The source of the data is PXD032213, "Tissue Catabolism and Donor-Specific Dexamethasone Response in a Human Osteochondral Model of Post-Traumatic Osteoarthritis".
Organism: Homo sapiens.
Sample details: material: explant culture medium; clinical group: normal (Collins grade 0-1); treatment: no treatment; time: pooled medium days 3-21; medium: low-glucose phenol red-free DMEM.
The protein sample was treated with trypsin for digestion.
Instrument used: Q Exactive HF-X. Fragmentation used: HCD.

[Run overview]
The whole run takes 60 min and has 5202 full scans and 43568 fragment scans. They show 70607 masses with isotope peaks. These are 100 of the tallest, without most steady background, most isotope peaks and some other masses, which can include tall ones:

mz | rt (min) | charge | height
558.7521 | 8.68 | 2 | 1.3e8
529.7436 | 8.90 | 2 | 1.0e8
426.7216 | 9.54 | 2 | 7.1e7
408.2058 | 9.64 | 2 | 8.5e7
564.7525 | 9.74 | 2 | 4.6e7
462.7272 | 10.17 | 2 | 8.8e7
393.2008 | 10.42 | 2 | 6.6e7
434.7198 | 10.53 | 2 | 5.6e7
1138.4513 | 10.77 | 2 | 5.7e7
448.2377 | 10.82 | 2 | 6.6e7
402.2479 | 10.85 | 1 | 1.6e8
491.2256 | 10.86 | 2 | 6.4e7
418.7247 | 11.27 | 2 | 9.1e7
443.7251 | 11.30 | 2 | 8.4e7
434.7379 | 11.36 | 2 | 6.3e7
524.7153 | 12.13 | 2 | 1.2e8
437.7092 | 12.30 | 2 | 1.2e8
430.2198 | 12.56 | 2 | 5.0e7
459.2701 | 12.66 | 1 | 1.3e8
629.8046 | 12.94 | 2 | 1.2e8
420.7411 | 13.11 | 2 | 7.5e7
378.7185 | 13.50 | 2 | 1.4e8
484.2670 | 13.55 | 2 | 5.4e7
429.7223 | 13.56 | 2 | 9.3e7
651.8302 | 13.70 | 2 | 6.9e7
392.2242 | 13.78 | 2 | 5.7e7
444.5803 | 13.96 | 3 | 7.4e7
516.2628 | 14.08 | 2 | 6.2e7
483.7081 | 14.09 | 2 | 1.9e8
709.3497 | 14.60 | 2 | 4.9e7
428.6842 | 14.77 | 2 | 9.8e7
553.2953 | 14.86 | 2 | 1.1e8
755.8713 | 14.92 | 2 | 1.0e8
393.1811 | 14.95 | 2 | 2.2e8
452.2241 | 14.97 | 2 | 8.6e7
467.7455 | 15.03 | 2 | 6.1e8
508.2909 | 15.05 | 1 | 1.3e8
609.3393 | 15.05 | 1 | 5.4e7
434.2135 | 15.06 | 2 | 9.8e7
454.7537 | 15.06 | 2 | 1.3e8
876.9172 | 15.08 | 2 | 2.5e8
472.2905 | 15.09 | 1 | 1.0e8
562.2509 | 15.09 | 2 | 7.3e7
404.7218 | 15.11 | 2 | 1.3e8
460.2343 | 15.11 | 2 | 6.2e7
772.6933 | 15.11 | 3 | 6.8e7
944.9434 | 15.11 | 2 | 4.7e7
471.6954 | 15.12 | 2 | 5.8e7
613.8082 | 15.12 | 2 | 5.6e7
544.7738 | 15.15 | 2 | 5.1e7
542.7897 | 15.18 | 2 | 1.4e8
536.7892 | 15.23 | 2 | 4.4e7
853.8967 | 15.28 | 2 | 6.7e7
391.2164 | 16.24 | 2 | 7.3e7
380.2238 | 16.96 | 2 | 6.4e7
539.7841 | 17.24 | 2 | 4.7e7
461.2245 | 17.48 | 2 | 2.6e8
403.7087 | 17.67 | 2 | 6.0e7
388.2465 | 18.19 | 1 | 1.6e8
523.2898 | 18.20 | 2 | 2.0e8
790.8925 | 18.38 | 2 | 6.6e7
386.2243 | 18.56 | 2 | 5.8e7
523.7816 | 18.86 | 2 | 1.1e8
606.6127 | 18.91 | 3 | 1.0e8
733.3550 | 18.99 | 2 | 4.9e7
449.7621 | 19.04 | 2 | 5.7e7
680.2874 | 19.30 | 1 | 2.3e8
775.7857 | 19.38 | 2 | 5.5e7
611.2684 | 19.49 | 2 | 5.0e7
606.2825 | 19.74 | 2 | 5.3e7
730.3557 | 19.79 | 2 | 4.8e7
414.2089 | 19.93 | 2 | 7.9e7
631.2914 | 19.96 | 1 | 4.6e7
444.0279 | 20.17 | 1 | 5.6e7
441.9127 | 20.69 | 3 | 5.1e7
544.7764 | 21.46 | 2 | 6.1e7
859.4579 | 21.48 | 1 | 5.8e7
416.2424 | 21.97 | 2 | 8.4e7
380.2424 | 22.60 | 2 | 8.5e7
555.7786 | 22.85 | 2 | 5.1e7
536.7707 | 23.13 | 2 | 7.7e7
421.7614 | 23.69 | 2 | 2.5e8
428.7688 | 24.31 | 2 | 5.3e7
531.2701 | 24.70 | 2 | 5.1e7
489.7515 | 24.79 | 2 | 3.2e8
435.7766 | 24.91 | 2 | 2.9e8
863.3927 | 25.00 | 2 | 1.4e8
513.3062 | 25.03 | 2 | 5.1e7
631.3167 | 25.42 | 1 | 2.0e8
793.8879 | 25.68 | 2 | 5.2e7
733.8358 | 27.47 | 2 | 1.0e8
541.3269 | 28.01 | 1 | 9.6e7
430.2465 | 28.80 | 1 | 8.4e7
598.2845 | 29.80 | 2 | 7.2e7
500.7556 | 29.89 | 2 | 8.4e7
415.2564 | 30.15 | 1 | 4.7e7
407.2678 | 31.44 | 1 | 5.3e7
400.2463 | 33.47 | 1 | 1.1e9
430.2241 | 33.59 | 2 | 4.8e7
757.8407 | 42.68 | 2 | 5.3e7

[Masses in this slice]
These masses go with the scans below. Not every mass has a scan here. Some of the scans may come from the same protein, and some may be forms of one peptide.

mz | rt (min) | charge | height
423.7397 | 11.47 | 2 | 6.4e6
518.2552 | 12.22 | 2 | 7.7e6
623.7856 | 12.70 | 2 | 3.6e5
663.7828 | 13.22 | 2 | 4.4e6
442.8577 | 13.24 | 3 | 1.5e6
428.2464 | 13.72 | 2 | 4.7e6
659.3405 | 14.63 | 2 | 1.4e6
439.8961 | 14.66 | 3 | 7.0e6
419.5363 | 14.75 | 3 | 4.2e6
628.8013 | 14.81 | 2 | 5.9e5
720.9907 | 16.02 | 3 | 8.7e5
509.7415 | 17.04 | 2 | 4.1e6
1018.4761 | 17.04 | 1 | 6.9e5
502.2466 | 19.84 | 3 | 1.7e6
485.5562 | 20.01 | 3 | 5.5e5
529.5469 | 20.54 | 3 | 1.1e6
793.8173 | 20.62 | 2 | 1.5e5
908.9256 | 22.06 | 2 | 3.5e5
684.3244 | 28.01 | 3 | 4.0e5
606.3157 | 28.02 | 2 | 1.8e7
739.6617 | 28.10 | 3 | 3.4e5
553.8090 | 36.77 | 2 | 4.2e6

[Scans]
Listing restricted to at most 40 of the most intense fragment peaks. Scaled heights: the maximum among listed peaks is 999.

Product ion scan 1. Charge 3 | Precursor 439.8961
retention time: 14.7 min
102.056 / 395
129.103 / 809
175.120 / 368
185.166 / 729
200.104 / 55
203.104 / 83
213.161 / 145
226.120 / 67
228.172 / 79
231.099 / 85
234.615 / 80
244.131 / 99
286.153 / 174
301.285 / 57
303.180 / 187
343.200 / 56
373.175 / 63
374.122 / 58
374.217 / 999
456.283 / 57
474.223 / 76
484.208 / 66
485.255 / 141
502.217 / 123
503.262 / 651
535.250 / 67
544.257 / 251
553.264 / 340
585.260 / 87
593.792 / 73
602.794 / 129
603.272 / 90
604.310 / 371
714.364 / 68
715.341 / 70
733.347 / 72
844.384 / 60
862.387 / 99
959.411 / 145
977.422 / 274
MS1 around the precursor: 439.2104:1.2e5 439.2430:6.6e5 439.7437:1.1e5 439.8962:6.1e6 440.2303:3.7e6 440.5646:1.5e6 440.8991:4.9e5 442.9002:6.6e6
Fragment assignments: y1 +R 175.120, y2 +Q 303.180, y3 +A 374.217, y4 +E 503.262, y5 +T 604.310, y6 +E 733.347, y7 +E 862.387, y8 +D 977.422, y9++ +K 553.264, y10++ +V 602.794, b2 +LV 213.161, b4 +KD 456.283, b6 +EE 714.364, y2-NH3 286.153, y4-H2O 485.255, y6-H2O 715.341, y7-H2O 844.384, y8-H2O 959.411, y9-H2O++ 544.257, y10-H2O++ 593.792, a2 185.166, internal AQ 200.104, internal ET-CO 203.104, internal VK 228.172, internal ET 231.099, internal KD 244.131, internal VKD 343.200, internal KDE 373.175, internal DEE 374.122, internal KDEE 502.217, immonium E 102.056
Putative IDs:
1) LVKDEETEAQR - 0.99
Protein: Isoform 2 of Chordin-like protein 2 (CHRDL2, Q6WN34-2)

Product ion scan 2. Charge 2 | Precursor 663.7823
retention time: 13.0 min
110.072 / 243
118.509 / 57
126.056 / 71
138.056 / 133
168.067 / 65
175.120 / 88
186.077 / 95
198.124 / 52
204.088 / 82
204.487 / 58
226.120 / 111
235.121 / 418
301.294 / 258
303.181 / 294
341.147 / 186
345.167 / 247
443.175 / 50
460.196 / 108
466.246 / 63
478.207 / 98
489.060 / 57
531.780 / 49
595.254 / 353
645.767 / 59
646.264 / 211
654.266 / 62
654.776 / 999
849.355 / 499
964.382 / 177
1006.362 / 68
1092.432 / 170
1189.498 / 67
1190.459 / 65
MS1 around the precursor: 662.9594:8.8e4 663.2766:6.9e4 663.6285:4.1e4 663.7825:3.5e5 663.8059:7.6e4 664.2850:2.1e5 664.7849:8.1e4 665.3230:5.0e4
Fragment assignments: y1 +R 175.120, y3 +AG 303.181, y8 849.355, y9 +D 964.382, y10 +Q 1092.432, y11 +P 1189.498, y11++ 595.254, b2 +HP 235.121, b4 +QD 478.207, b3-H2O 345.167, b4-H2O 460.196, b9-H2O 1006.362, prec-H2O++ 654.776, internal PQ-CO 198.124, internal PQ 226.120, internal PQD 341.147, immonium H 110.072
Putative IDs:
1) HPQDPC(+57.02)SSDAGR - 0.99
Protein: Isoform 2 of Chordin-like protein 2 (CHRDL2, Q6WN34-2) (or a close relative)

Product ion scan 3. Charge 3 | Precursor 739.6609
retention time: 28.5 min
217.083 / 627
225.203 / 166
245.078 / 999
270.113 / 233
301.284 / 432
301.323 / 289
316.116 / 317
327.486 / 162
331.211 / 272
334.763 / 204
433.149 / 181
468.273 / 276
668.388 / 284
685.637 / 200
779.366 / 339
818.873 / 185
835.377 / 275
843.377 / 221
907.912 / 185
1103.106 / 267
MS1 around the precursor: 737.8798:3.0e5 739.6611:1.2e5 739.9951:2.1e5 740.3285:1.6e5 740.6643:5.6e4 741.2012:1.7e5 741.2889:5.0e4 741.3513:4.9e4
Fragment assignments: y3 +GVR 331.211, y4 +H 468.273, y6 +SL 668.388, y14++ 779.366, y16++ +EQ 907.912, b2 +DE 245.078, b3 +A 316.116, a2 217.083
Putative IDs:
1) DEASEQSDEEDSVQSLHGVR - 0.90
Protein: Isoform 2 of Chordin-like protein 2 (CHRDL2, Q6WN34-2) (or a close relative)

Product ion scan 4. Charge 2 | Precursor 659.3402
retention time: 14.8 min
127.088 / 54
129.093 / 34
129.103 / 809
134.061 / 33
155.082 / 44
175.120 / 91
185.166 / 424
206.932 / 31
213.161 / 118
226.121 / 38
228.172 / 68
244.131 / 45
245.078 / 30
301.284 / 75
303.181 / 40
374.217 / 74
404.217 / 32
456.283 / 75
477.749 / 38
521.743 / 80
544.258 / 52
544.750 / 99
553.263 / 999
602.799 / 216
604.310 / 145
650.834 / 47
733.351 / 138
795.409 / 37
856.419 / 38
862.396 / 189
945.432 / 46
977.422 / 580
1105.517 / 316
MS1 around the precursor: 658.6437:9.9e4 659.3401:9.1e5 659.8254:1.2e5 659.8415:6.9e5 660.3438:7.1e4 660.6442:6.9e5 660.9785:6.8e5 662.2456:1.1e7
Same neutral mass as scan 1, in a different charge state and at about the same time. Recurring here: scan 1's y2, y3, y5, y6, y7, y8, y9++ and y10++.
Fragment assignments: y1 +R 175.120, y2 +Q 303.181, y3 +A 374.217, y5 +TE 604.310, y6 +E 733.351, y7 +E 862.396, y8 +D 977.422, y9 +K 1105.517, y9++ 553.263, y10++ +V 602.799, b2 +LV 213.161, b4 +KD 456.283, y9-H2O++ 544.258, y9-NH3++ 544.750, a2 185.166, internal VK 228.172, internal KD 244.131, internal DE 245.078
Putative IDs:
1) LVKDEETEAQR - 0.99
Protein: Isoform 2 of Chordin-like protein 2 (CHRDL2, Q6WN34-2)

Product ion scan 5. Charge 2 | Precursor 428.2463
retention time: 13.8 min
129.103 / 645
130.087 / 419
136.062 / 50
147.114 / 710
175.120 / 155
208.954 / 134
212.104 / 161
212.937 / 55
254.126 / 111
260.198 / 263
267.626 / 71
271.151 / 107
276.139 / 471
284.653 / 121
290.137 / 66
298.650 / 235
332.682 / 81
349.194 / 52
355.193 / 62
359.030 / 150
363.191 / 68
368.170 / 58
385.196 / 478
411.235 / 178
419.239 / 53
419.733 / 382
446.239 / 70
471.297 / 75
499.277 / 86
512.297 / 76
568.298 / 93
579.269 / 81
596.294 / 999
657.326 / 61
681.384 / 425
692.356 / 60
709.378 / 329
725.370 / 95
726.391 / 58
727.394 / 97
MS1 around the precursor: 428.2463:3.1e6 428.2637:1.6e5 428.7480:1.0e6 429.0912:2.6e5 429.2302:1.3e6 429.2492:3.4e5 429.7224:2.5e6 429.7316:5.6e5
Fragment assignments: y1 +K 147.114, y2 +L 260.198, y4 +PN 471.297, b2 +NR 271.151, b3 +N 385.196, b5 +PN 596.294, b5++ 298.650, b6 +L 709.378, b6++ 355.193, y1-H2O 129.103, y1-NH3 130.087, b2-NH3 254.126, b3-NH3 368.170, b5-NH3 579.269, b5-NH3++ 290.137, b6-NH3 692.356, a5 568.298, a6 681.384, prec-H2O++ 419.239, prec-NH3++ 419.733, internal NP 212.104
Putative IDs:
1) NRNPNLK - 0.98
Protein: Chitinase-3-like protein 1 (CHI3L1, P36222)

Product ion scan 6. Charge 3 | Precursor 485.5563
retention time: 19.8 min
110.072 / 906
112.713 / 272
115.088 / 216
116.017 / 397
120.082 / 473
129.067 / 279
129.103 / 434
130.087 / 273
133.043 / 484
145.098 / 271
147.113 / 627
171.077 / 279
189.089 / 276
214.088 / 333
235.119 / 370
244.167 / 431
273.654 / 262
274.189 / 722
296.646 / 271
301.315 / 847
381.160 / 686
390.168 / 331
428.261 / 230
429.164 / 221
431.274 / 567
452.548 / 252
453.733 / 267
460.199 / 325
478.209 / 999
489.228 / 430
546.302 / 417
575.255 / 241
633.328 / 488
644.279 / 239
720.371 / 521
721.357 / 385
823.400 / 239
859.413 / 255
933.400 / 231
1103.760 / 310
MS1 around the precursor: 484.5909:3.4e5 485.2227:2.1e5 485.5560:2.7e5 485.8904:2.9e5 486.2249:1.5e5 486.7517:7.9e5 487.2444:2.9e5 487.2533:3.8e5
Compared with scan 2, this peptide measures about 128.10 Da heavier. The peaks in common include that scan's b2 and b4. Moved by the same mass: scan 2's y3 to 431.274 (y4 here).
Fragment assignments: y1 +K 147.113, y4 +AGR 431.274, y5 +D 546.302, y5++ 273.654, y6 +S 633.328, y7 +S 720.371, y9++ +PC(+57.02) 489.228, b2 +HP 235.119, b4 +QD 478.209, b5 +P 575.255, y1-H2O 129.103, y1-NH3 130.087, b4-H2O 460.199, internal AG 129.067, immonium H 110.072, immonium C(cam) 133.043
Putative IDs:
1) HPQDPC(+57.02)SSDAGRK - 0.99
Protein: Isoform 2 of Chordin-like protein 2 (CHRDL2, Q6WN34-2) (or a close relative)

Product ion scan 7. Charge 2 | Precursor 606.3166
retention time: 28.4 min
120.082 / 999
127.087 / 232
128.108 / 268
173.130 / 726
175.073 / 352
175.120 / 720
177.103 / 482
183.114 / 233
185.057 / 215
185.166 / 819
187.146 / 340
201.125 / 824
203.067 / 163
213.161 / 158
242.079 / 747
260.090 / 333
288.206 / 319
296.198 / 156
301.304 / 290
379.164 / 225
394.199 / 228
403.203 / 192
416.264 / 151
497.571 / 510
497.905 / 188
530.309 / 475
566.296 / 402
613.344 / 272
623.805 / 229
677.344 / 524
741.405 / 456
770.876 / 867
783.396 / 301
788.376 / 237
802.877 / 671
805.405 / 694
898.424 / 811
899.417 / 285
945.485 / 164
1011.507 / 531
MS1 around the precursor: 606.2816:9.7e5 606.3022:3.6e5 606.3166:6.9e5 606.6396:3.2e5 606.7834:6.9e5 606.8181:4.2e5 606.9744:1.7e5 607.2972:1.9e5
Fragment assignments: y7 783.396, y8 +D 898.424, y9 +I 1011.507, b2 +VT 201.125, b2-H2O 183.114, b3-H2O 296.198, a2 173.130, y8 isotope 899.417
Putative IDs:
1) VTIDSSYDIAK - 0.90
Protein: Chitinase-3-like protein 1 (CHI3L1, P36222)
Probably mixed in: DSGFQM(+15.99)NQLR (2+, m/z 606.28): y1 175.120, b2 203.067, b3 260.090, y2 288.206, y3 416.264, y4 530.309, y5 677.344, y6 805.405

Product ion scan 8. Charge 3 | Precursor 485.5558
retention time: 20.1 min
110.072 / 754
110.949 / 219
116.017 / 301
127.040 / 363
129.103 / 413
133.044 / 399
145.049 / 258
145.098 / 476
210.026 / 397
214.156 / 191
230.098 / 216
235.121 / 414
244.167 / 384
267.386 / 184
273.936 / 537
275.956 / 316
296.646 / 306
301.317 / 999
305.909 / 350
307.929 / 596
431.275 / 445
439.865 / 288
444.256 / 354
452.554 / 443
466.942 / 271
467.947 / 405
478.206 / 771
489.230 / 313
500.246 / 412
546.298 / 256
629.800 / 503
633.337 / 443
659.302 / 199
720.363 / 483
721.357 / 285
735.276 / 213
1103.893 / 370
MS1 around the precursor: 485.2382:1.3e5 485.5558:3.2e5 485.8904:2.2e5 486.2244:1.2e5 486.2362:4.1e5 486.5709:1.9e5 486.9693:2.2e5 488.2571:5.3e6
The same precursor as scan 6 and at about the same time. Shared peaks include scan 6's b2, b4, y4, y5, y6, y7 and y9++.
Fragment assignments: y4 431.275, y5 +D 546.298, y6 +S 633.337, y7 +S 720.363, y9++ +PC(+57.02) 489.230, y12++ +PQD 659.302, y12+++ 439.865, b2 +HP 235.121, b4 +QD 478.206, b6 +PC(+57.02) 735.276, y1-H2O 129.103, immonium H 110.072, immonium C(cam) 133.044, y7 isotope 721.357
Putative IDs:
1) HPQDPC(+57.02)SSDAGRK - 0.99
Protein: Isoform 2 of Chordin-like protein 2 (CHRDL2, Q6WN34-2) (or a close relative)

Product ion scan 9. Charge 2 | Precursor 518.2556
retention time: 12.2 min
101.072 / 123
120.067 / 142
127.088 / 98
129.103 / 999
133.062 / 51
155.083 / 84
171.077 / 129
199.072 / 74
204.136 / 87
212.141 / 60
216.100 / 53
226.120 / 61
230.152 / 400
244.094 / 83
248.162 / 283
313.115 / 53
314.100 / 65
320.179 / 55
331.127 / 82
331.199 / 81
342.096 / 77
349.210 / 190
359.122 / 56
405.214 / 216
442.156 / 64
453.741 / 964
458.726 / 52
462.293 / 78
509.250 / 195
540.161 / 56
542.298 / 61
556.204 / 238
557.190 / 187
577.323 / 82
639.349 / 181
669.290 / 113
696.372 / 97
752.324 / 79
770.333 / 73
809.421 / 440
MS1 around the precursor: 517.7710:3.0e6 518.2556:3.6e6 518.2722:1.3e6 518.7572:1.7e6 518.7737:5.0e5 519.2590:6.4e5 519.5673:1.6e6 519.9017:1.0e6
Fragment assignments: y1 +T 120.067, y2 +K 248.162, y3 +T 349.210, y4 +I 462.293, y5 +D 577.323, b2 +QS 216.100, b3 +D 331.127, b8++ 458.726, y2-H2O 230.152, y3-H2O 331.199, b2-NH3 199.072, b3-H2O 313.115, b3-NH3 314.100, b4-NH3 442.156, b5-H2O 556.204, b5-NH3 557.190, b6-H2O 669.290, b7-H2O 770.333, a1 101.072, prec-H2O++ 509.250, internal DQ 244.094, internal DQD 359.122
Putative IDs:
1) QSDQDITKT - 0.99
Protein: Isoform 2 of Chordin-like protein 2 (CHRDL2, Q6WN34-2)

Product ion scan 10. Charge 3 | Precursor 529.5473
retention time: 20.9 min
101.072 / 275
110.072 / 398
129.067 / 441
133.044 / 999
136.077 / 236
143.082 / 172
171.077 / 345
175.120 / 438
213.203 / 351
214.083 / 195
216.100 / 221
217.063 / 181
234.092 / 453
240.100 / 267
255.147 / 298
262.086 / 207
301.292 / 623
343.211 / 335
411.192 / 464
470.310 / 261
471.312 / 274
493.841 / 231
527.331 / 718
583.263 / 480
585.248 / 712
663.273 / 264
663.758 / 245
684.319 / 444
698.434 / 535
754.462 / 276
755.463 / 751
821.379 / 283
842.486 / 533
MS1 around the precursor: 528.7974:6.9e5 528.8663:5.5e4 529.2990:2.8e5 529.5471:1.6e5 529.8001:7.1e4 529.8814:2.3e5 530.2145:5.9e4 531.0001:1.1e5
Fragment assignments: y1 +R 175.120, y4 +SC(+57.02)Y 585.248, y5 +V 684.319, y6 +H 821.379, y6++ 411.192, y10++ 583.263, y11++ +C(+57.02) 663.273, b2 +C(+57.02)T 262.086, a1 133.044, a2 234.092, internal GA-CO 101.072, internal GA 129.067, immonium H 110.072, immonium Y 136.077
Putative IDs:
1) C(+57.02)TC(+57.02)SEGAHVSC(+57.02)YR - 0.99
Protein: Isoform 2 of Chordin-like protein 2 (CHRDL2, Q6WN34-2) (or a close relative)

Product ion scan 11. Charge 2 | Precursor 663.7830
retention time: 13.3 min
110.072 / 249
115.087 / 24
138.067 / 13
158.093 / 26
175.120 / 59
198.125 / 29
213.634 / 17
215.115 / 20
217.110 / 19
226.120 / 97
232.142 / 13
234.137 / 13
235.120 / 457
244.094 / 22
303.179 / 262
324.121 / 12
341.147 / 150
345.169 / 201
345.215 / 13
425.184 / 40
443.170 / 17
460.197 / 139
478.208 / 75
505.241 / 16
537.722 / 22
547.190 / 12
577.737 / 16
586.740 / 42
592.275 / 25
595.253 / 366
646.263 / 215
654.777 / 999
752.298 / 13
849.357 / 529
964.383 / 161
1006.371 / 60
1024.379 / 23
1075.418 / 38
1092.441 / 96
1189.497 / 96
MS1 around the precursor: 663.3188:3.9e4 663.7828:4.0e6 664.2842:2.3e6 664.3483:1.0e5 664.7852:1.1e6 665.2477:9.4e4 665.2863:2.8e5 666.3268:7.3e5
Same precursor as scan 2 and at about the same time. Shared peaks include scan 2's b4, y1, y3, y8, y9, y10, y11 and y11++.
Fragment assignments: y1 +R 175.120, y2 +G 232.142, y3 +A 303.179, y5 +SD 505.241, y6 +S 592.275, y7 +C(+57.02) 752.298, y8 +P 849.357, y8++ 425.184, y9 +D 964.383, y10 +Q 1092.441, y11 +P 1189.497, y11++ 595.253, b2 +HP 235.120, b4 +QD 478.208, b9 1024.379, y1-NH3 158.093, y2-NH3 215.115, y10-NH3 1075.418, y10-H2O++ 537.722, y11-NH3++ 586.740, b2-H2O 217.110, b3-H2O 345.169, b4-H2O 460.197, b9-H2O 1006.371, prec-H2O++ 654.777, internal PQ-CO 198.125, internal PQ 226.120, internal QD 244.094, internal PQD 341.147, internal PC(+57.02)SSD 547.190, immonium H 110.072
Putative IDs:
1) HPQDPC(+57.02)SSDAGR - 0.99
Protein: Isoform 2 of Chordin-like protein 2 (CHRDL2, Q6WN34-2) (or a close relative)

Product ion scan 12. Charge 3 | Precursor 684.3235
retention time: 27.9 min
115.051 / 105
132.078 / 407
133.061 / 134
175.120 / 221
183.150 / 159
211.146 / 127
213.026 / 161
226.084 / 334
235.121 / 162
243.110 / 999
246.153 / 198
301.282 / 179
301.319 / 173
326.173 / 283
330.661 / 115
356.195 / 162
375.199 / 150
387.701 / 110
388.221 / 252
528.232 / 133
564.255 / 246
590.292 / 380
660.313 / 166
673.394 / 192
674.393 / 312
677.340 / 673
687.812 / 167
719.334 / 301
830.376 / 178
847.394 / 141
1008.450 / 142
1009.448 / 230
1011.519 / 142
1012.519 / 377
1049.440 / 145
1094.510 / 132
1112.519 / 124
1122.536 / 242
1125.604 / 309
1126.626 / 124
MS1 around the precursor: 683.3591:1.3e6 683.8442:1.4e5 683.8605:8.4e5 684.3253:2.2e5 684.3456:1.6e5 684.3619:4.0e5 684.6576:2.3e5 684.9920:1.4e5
Fragment assignments: y1 +R 175.120, y3 +EA 375.199, y5 +SQ 590.292, y6 +E 719.334, y7 +Q 847.394, y12++ 687.812, b2 +PH 235.121, b5 +SQN 564.255, b6 +L 677.340, b7++ +P 387.701, y7-NH3 830.376, b6-NH3 660.313, b6-NH3++ 330.661, internal PLD 326.173, internal QNL 356.195, internal PLDSD 528.232
Putative IDs:
1) PHSQNLPLDSDQESQEAR - 0.99
Protein: Isoform 2 of Chordin-like protein 2 (CHRDL2, Q6WN34-2)

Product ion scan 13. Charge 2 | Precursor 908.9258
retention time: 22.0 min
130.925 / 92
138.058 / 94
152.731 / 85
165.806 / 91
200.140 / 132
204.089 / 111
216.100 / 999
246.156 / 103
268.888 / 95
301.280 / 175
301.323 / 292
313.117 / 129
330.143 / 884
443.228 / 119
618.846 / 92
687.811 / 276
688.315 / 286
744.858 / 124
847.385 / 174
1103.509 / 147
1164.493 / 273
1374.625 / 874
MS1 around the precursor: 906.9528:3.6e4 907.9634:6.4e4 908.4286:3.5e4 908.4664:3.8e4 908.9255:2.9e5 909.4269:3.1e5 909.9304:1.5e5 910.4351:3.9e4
Compared with scan 12, this peptide measures about 234.11 Da lighter. Shared peaks include that scan's y7 and y12++. Moved by the same mass: that scan's b5 to 330.143 (b3 here), b6 to 443.228 (b4 here).
Fragment assignments: y2 +AR 246.156, y7 847.385, y10 +DSD 1164.493, y12 +PL 1374.625, y12++ 687.811, b2 +SQ 216.100, b3 +N 330.143, b4 +L 443.228, b3-NH3 313.117, y12++ isotope 688.315
Putative IDs:
1) SQNLPLDSDQESQEAR - 0.90
Protein: Isoform 2 of Chordin-like protein 2 (CHRDL2, Q6WN34-2)

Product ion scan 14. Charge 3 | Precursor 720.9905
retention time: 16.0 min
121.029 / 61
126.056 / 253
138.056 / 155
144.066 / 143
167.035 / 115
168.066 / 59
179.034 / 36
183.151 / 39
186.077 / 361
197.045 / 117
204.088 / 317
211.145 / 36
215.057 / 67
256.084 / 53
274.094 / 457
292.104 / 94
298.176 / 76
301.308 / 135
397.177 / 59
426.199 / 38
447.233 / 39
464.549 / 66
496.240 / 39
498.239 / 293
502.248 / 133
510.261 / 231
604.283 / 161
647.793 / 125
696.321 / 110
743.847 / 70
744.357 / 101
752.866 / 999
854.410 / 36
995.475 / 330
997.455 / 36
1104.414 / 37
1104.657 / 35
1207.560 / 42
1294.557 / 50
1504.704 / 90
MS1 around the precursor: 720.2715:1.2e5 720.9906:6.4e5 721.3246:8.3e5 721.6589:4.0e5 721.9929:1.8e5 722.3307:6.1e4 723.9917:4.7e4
Fragment assignments: no ion series assigned
Putative IDs: no confident match

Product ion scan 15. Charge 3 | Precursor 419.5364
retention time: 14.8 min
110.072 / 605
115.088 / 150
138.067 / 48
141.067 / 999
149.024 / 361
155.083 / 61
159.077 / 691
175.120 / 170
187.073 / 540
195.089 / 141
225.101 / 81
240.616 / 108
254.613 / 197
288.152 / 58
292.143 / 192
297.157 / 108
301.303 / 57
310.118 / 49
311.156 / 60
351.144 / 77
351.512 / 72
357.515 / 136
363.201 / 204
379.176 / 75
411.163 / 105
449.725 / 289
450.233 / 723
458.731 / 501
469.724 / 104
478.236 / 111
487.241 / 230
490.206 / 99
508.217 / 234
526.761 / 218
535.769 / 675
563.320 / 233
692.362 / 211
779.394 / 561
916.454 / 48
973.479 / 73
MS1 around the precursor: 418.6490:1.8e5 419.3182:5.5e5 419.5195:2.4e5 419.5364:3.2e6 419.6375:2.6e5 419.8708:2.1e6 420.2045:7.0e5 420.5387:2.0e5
Fragment assignments: y1 +R 175.120, y3 +ST 363.201, y4 +S 450.233, y5 +I 563.320, y6 +E 692.362, y7 +S 779.394, y8 +H 916.454, y8++ 458.731, y9 +G 973.479, y9++ 487.241, y10++ +P 535.769, y10+++ 357.515, b2 +AD 187.073, y8-H2O++ 449.725, y9-H2O++ 478.236, y10-H2O++ 526.761, a2 159.077, internal PG 155.083, internal GH 195.089, internal HS 225.101, internal ISS 288.152, internal PGH 292.143, internal PGHS 379.176, internal GHSE 411.163, internal PGHSE 508.217, immonium H 110.072
Putative IDs:
1) ADPGHSEISSTR - 0.99
Protein: Isoform 2 of Chordin-like protein 2 (CHRDL2, Q6WN34-2) (or a close relative)

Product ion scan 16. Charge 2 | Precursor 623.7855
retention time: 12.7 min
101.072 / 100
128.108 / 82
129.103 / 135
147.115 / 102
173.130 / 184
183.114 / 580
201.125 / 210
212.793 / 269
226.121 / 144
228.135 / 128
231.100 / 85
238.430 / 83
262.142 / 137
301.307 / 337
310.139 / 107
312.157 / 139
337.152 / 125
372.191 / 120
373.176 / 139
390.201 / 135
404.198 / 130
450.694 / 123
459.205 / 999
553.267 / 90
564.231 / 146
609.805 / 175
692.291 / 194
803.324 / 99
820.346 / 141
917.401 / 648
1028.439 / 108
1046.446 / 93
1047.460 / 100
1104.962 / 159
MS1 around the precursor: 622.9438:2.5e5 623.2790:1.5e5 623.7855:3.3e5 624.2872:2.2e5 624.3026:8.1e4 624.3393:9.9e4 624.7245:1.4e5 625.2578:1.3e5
Fragment assignments: y1 +K 147.115, y3 +C(+57.02)P 404.198, y4 +C(+57.02) 564.231, y5 +Q 692.291, y6 +Q 820.346, y7 +P 917.401, y7++ 459.205, y8 +E 1046.446, b2 +VT 201.125, y1-H2O 129.103, y6-NH3 803.324, y7-NH3++ 450.694, y8-H2O 1028.439, b2-H2O 183.114, b3-H2O 312.157, a2 173.130, internal PQ 226.121, internal TE 231.100, immonium Q 101.072, y8 isotope 1047.460
Putative IDs:
1) VTEPQQC(+57.02)C(+57.02)PK - 0.99
Protein: Isoform 2 of Chordin-like protein 2 (CHRDL2, Q6WN34-2) (or a close relative)

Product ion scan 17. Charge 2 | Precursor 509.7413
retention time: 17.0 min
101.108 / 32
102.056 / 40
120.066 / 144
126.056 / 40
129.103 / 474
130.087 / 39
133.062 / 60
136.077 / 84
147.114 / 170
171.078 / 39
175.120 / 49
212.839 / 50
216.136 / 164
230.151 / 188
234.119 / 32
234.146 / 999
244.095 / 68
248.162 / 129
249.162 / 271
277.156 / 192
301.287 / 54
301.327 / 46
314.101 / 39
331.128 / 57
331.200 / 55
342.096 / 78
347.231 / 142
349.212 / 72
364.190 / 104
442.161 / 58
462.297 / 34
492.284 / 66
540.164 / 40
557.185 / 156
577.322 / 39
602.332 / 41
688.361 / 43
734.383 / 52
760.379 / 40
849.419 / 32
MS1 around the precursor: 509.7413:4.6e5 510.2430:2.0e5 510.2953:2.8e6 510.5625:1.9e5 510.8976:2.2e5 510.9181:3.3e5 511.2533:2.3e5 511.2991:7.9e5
Compared with scan 9, this peptide measures about 17.03 Da lighter. Shared peaks include that scan's y1, y2, y3, y4 and y5. Shifted by that mass: scan 9's b3 to 314.101.
Fragment assignments: y1 +T 120.066, y2 +K 248.162, y3 +T 349.212, y4 +I 462.297, y5 +D 577.322, b3 +(-17.03)-QSD 314.101, b4 +Q 442.161, b5 +D 557.185, y1-H2O 102.056, y2-H2O 230.151, y3-H2O 331.200, y6-NH3 688.361, b5-NH3 540.164, a2 171.078, internal SDQ 331.128, immonium K 101.108
Putative IDs:
1) (-17.03)-QSDQDITKT - 0.99
Protein: Isoform 2 of Chordin-like protein 2 (CHRDL2, Q6WN34-2)

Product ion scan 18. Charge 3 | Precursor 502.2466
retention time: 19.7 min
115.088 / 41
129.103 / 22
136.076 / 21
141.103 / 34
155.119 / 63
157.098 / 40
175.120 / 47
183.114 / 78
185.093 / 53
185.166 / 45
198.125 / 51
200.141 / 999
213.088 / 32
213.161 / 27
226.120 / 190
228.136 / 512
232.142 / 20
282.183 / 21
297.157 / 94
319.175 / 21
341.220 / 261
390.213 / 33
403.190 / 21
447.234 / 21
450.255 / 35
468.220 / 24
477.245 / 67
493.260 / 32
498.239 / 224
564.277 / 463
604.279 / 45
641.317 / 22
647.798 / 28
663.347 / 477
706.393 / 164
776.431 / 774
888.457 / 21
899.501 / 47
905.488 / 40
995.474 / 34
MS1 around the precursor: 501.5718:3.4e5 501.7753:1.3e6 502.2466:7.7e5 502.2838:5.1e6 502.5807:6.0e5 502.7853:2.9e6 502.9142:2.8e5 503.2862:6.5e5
Fragment assignments: y1 +R 175.120, y3 +QS 390.213, y4 +G 447.234, y6 +GH 641.317, y10 995.474, y10++ 498.239, y12++ +PD 604.279, y12+++ 403.190, y13++ +S 647.798
Putative IDs:
1) LPSPDPGAEGHGQSR - 0.90
Protein: Isoform 2 of Chordin-like protein 2 (CHRDL2, Q6WN34-2)
Probably mixed in: NILVSSAGSR (2+, m/z 502.28): b2 228.136, y3 319.175, b3 341.220, y5 477.245, y6 564.277, y7 663.347, y8 776.431

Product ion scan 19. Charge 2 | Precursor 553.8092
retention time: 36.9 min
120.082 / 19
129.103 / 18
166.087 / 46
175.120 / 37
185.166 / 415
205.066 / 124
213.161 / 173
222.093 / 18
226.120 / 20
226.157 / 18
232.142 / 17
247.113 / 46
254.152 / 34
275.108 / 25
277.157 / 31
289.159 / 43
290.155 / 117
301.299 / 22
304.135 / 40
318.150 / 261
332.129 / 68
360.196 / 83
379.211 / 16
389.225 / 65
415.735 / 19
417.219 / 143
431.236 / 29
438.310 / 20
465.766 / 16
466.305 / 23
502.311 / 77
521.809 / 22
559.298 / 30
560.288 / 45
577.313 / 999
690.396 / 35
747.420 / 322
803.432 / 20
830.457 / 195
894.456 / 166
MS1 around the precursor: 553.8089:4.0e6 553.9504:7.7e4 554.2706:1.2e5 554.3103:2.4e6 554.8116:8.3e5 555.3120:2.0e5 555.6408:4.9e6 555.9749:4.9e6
Fragment assignments: y1 +R 175.120, y2 +G 232.142, y3 +F 379.211, y5 +PT 577.313, y5++ 289.159, y6 +I 690.396, y7 +G 747.420, y8 +M(+15.99) 894.456, b2 +LV 213.161, b3 +M(+15.99) 360.196, b4 +G 417.219, y5-H2O 559.298, y5-NH3 560.288, y8-CH4SO 830.457, b5-CH4SO 466.305, a2 185.166, a4 389.225, prec-CH4SO++ 521.809, internal M(+15.99)G 205.066, internal VM(+15.99) 247.113, internal VM(+15.99)G 304.135, internal M(+15.99)GI 318.150, immonium F 120.082
Putative IDs:
1) LVM(+15.99)GIPTFGR - 0.99
Protein: Chitinase-3-like protein 1 (CHI3L1, P36222)

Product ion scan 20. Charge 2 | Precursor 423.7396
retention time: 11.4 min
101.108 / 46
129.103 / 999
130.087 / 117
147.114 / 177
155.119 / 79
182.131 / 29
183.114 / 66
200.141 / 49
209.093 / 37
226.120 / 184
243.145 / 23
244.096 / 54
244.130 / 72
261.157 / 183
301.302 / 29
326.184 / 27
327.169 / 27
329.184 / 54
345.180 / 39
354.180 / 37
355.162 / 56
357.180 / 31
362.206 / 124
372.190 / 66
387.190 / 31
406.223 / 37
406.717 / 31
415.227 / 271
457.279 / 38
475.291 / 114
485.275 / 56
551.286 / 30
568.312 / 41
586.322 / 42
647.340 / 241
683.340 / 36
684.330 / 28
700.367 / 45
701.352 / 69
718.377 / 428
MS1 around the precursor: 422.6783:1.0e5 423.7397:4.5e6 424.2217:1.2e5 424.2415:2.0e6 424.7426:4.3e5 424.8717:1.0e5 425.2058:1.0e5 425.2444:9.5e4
Fragment assignments: y1 +K 147.114, y2 +N 261.157, y3 +T 362.206, y4 +I 475.291, y6 +GD 647.340, y7 +A 718.377, b2 +KA 200.141, b4 +GD 372.190, b5 +I 485.275, b6 +T 586.322, b7 +N 700.367, y1-H2O 129.103, y1-NH3 130.087, y2-H2O 243.145, y2-NH3 244.130, y3-NH3 345.180, y4-H2O 457.279, y7-NH3 701.352, b2-H2O 182.131, b2-NH3 183.114, b4-H2O 354.180, b4-NH3 355.162, b6-H2O 568.312, b7-NH3 683.340, a1 101.108, prec-NH3++ 415.227, internal AGD 244.096, internal ITN 329.184, internal AGDI 357.180, internal GDIT 387.190
Putative IDs:
1) KAGDITNK - 0.99
Protein: Integrin-binding sialoprotein (IBSP, P21815)

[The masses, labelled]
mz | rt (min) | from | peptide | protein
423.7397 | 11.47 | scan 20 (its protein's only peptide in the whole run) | KAGDITNK | IBSP (rests on one peptide)
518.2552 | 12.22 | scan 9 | QSDQDITKT | CHRDL2
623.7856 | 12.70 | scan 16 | VTEPQQC(+57.02)C(+57.02)PK | CHRDL2 (or a close relative)
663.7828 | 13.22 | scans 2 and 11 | HPQDPC(+57.02)SSDAGR | CHRDL2 (or a close relative)
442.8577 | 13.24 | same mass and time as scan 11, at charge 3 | HPQDPC(+57.02)SSDAGR | CHRDL2 (or a close relative)
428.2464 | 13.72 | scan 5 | NRNPNLK | CHI3L1
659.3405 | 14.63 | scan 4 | LVKDEETEAQR | CHRDL2
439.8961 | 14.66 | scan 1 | LVKDEETEAQR | CHRDL2
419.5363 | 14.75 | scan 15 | ADPGHSEISSTR | CHRDL2 (or a close relative)
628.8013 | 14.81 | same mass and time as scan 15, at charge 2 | ADPGHSEISSTR | CHRDL2 (or a close relative)
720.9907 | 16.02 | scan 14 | unknown | -
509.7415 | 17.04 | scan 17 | (-17.03)-QSDQDITKT | CHRDL2
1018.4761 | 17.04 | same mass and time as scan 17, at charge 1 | (-17.03)-QSDQDITKT | CHRDL2
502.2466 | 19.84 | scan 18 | LPSPDPGAEGHGQSR | CHRDL2
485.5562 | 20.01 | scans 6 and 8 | HPQDPC(+57.02)SSDAGRK | CHRDL2 (or a close relative)
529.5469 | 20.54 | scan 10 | C(+57.02)TC(+57.02)SEGAHVSC(+57.02)YR | CHRDL2 (or a close relative)
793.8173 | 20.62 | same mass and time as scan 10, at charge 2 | C(+57.02)TC(+57.02)SEGAHVSC(+57.02)YR | CHRDL2 (or a close relative)
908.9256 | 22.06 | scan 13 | SQNLPLDSDQESQEAR | CHRDL2
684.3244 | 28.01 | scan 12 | PHSQNLPLDSDQESQEAR | CHRDL2
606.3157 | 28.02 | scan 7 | VTIDSSYDIAK | CHI3L1
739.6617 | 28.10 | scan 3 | DEASEQSDEEDSVQSLHGVR | CHRDL2 (or a close relative)
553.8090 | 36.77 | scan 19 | LVM(+15.99)GIPTFGR | CHI3L1

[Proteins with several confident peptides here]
- Scans 1, 2, 3, 4, 6, 8, 9, 10, 11, 12, 13, 15, 16, 17 and 18: 11 peptides of Isoform 2 of Chordin-like protein 2 (CHRDL2, Q6WN34-2). These scans cover residues 61-73, 85-94, 176-208, 319-330, 371-381, 389-406 and 428-451 of its 451 residues. 6 of the peptides could also come from a close relative.
- Scans 5, 7 and 19: 3 peptides of Chitinase-3-like protein 1 (CHI3L1, P36222). These scans cover residues 85-91, 183-193 and 254-263 of its 383 residues.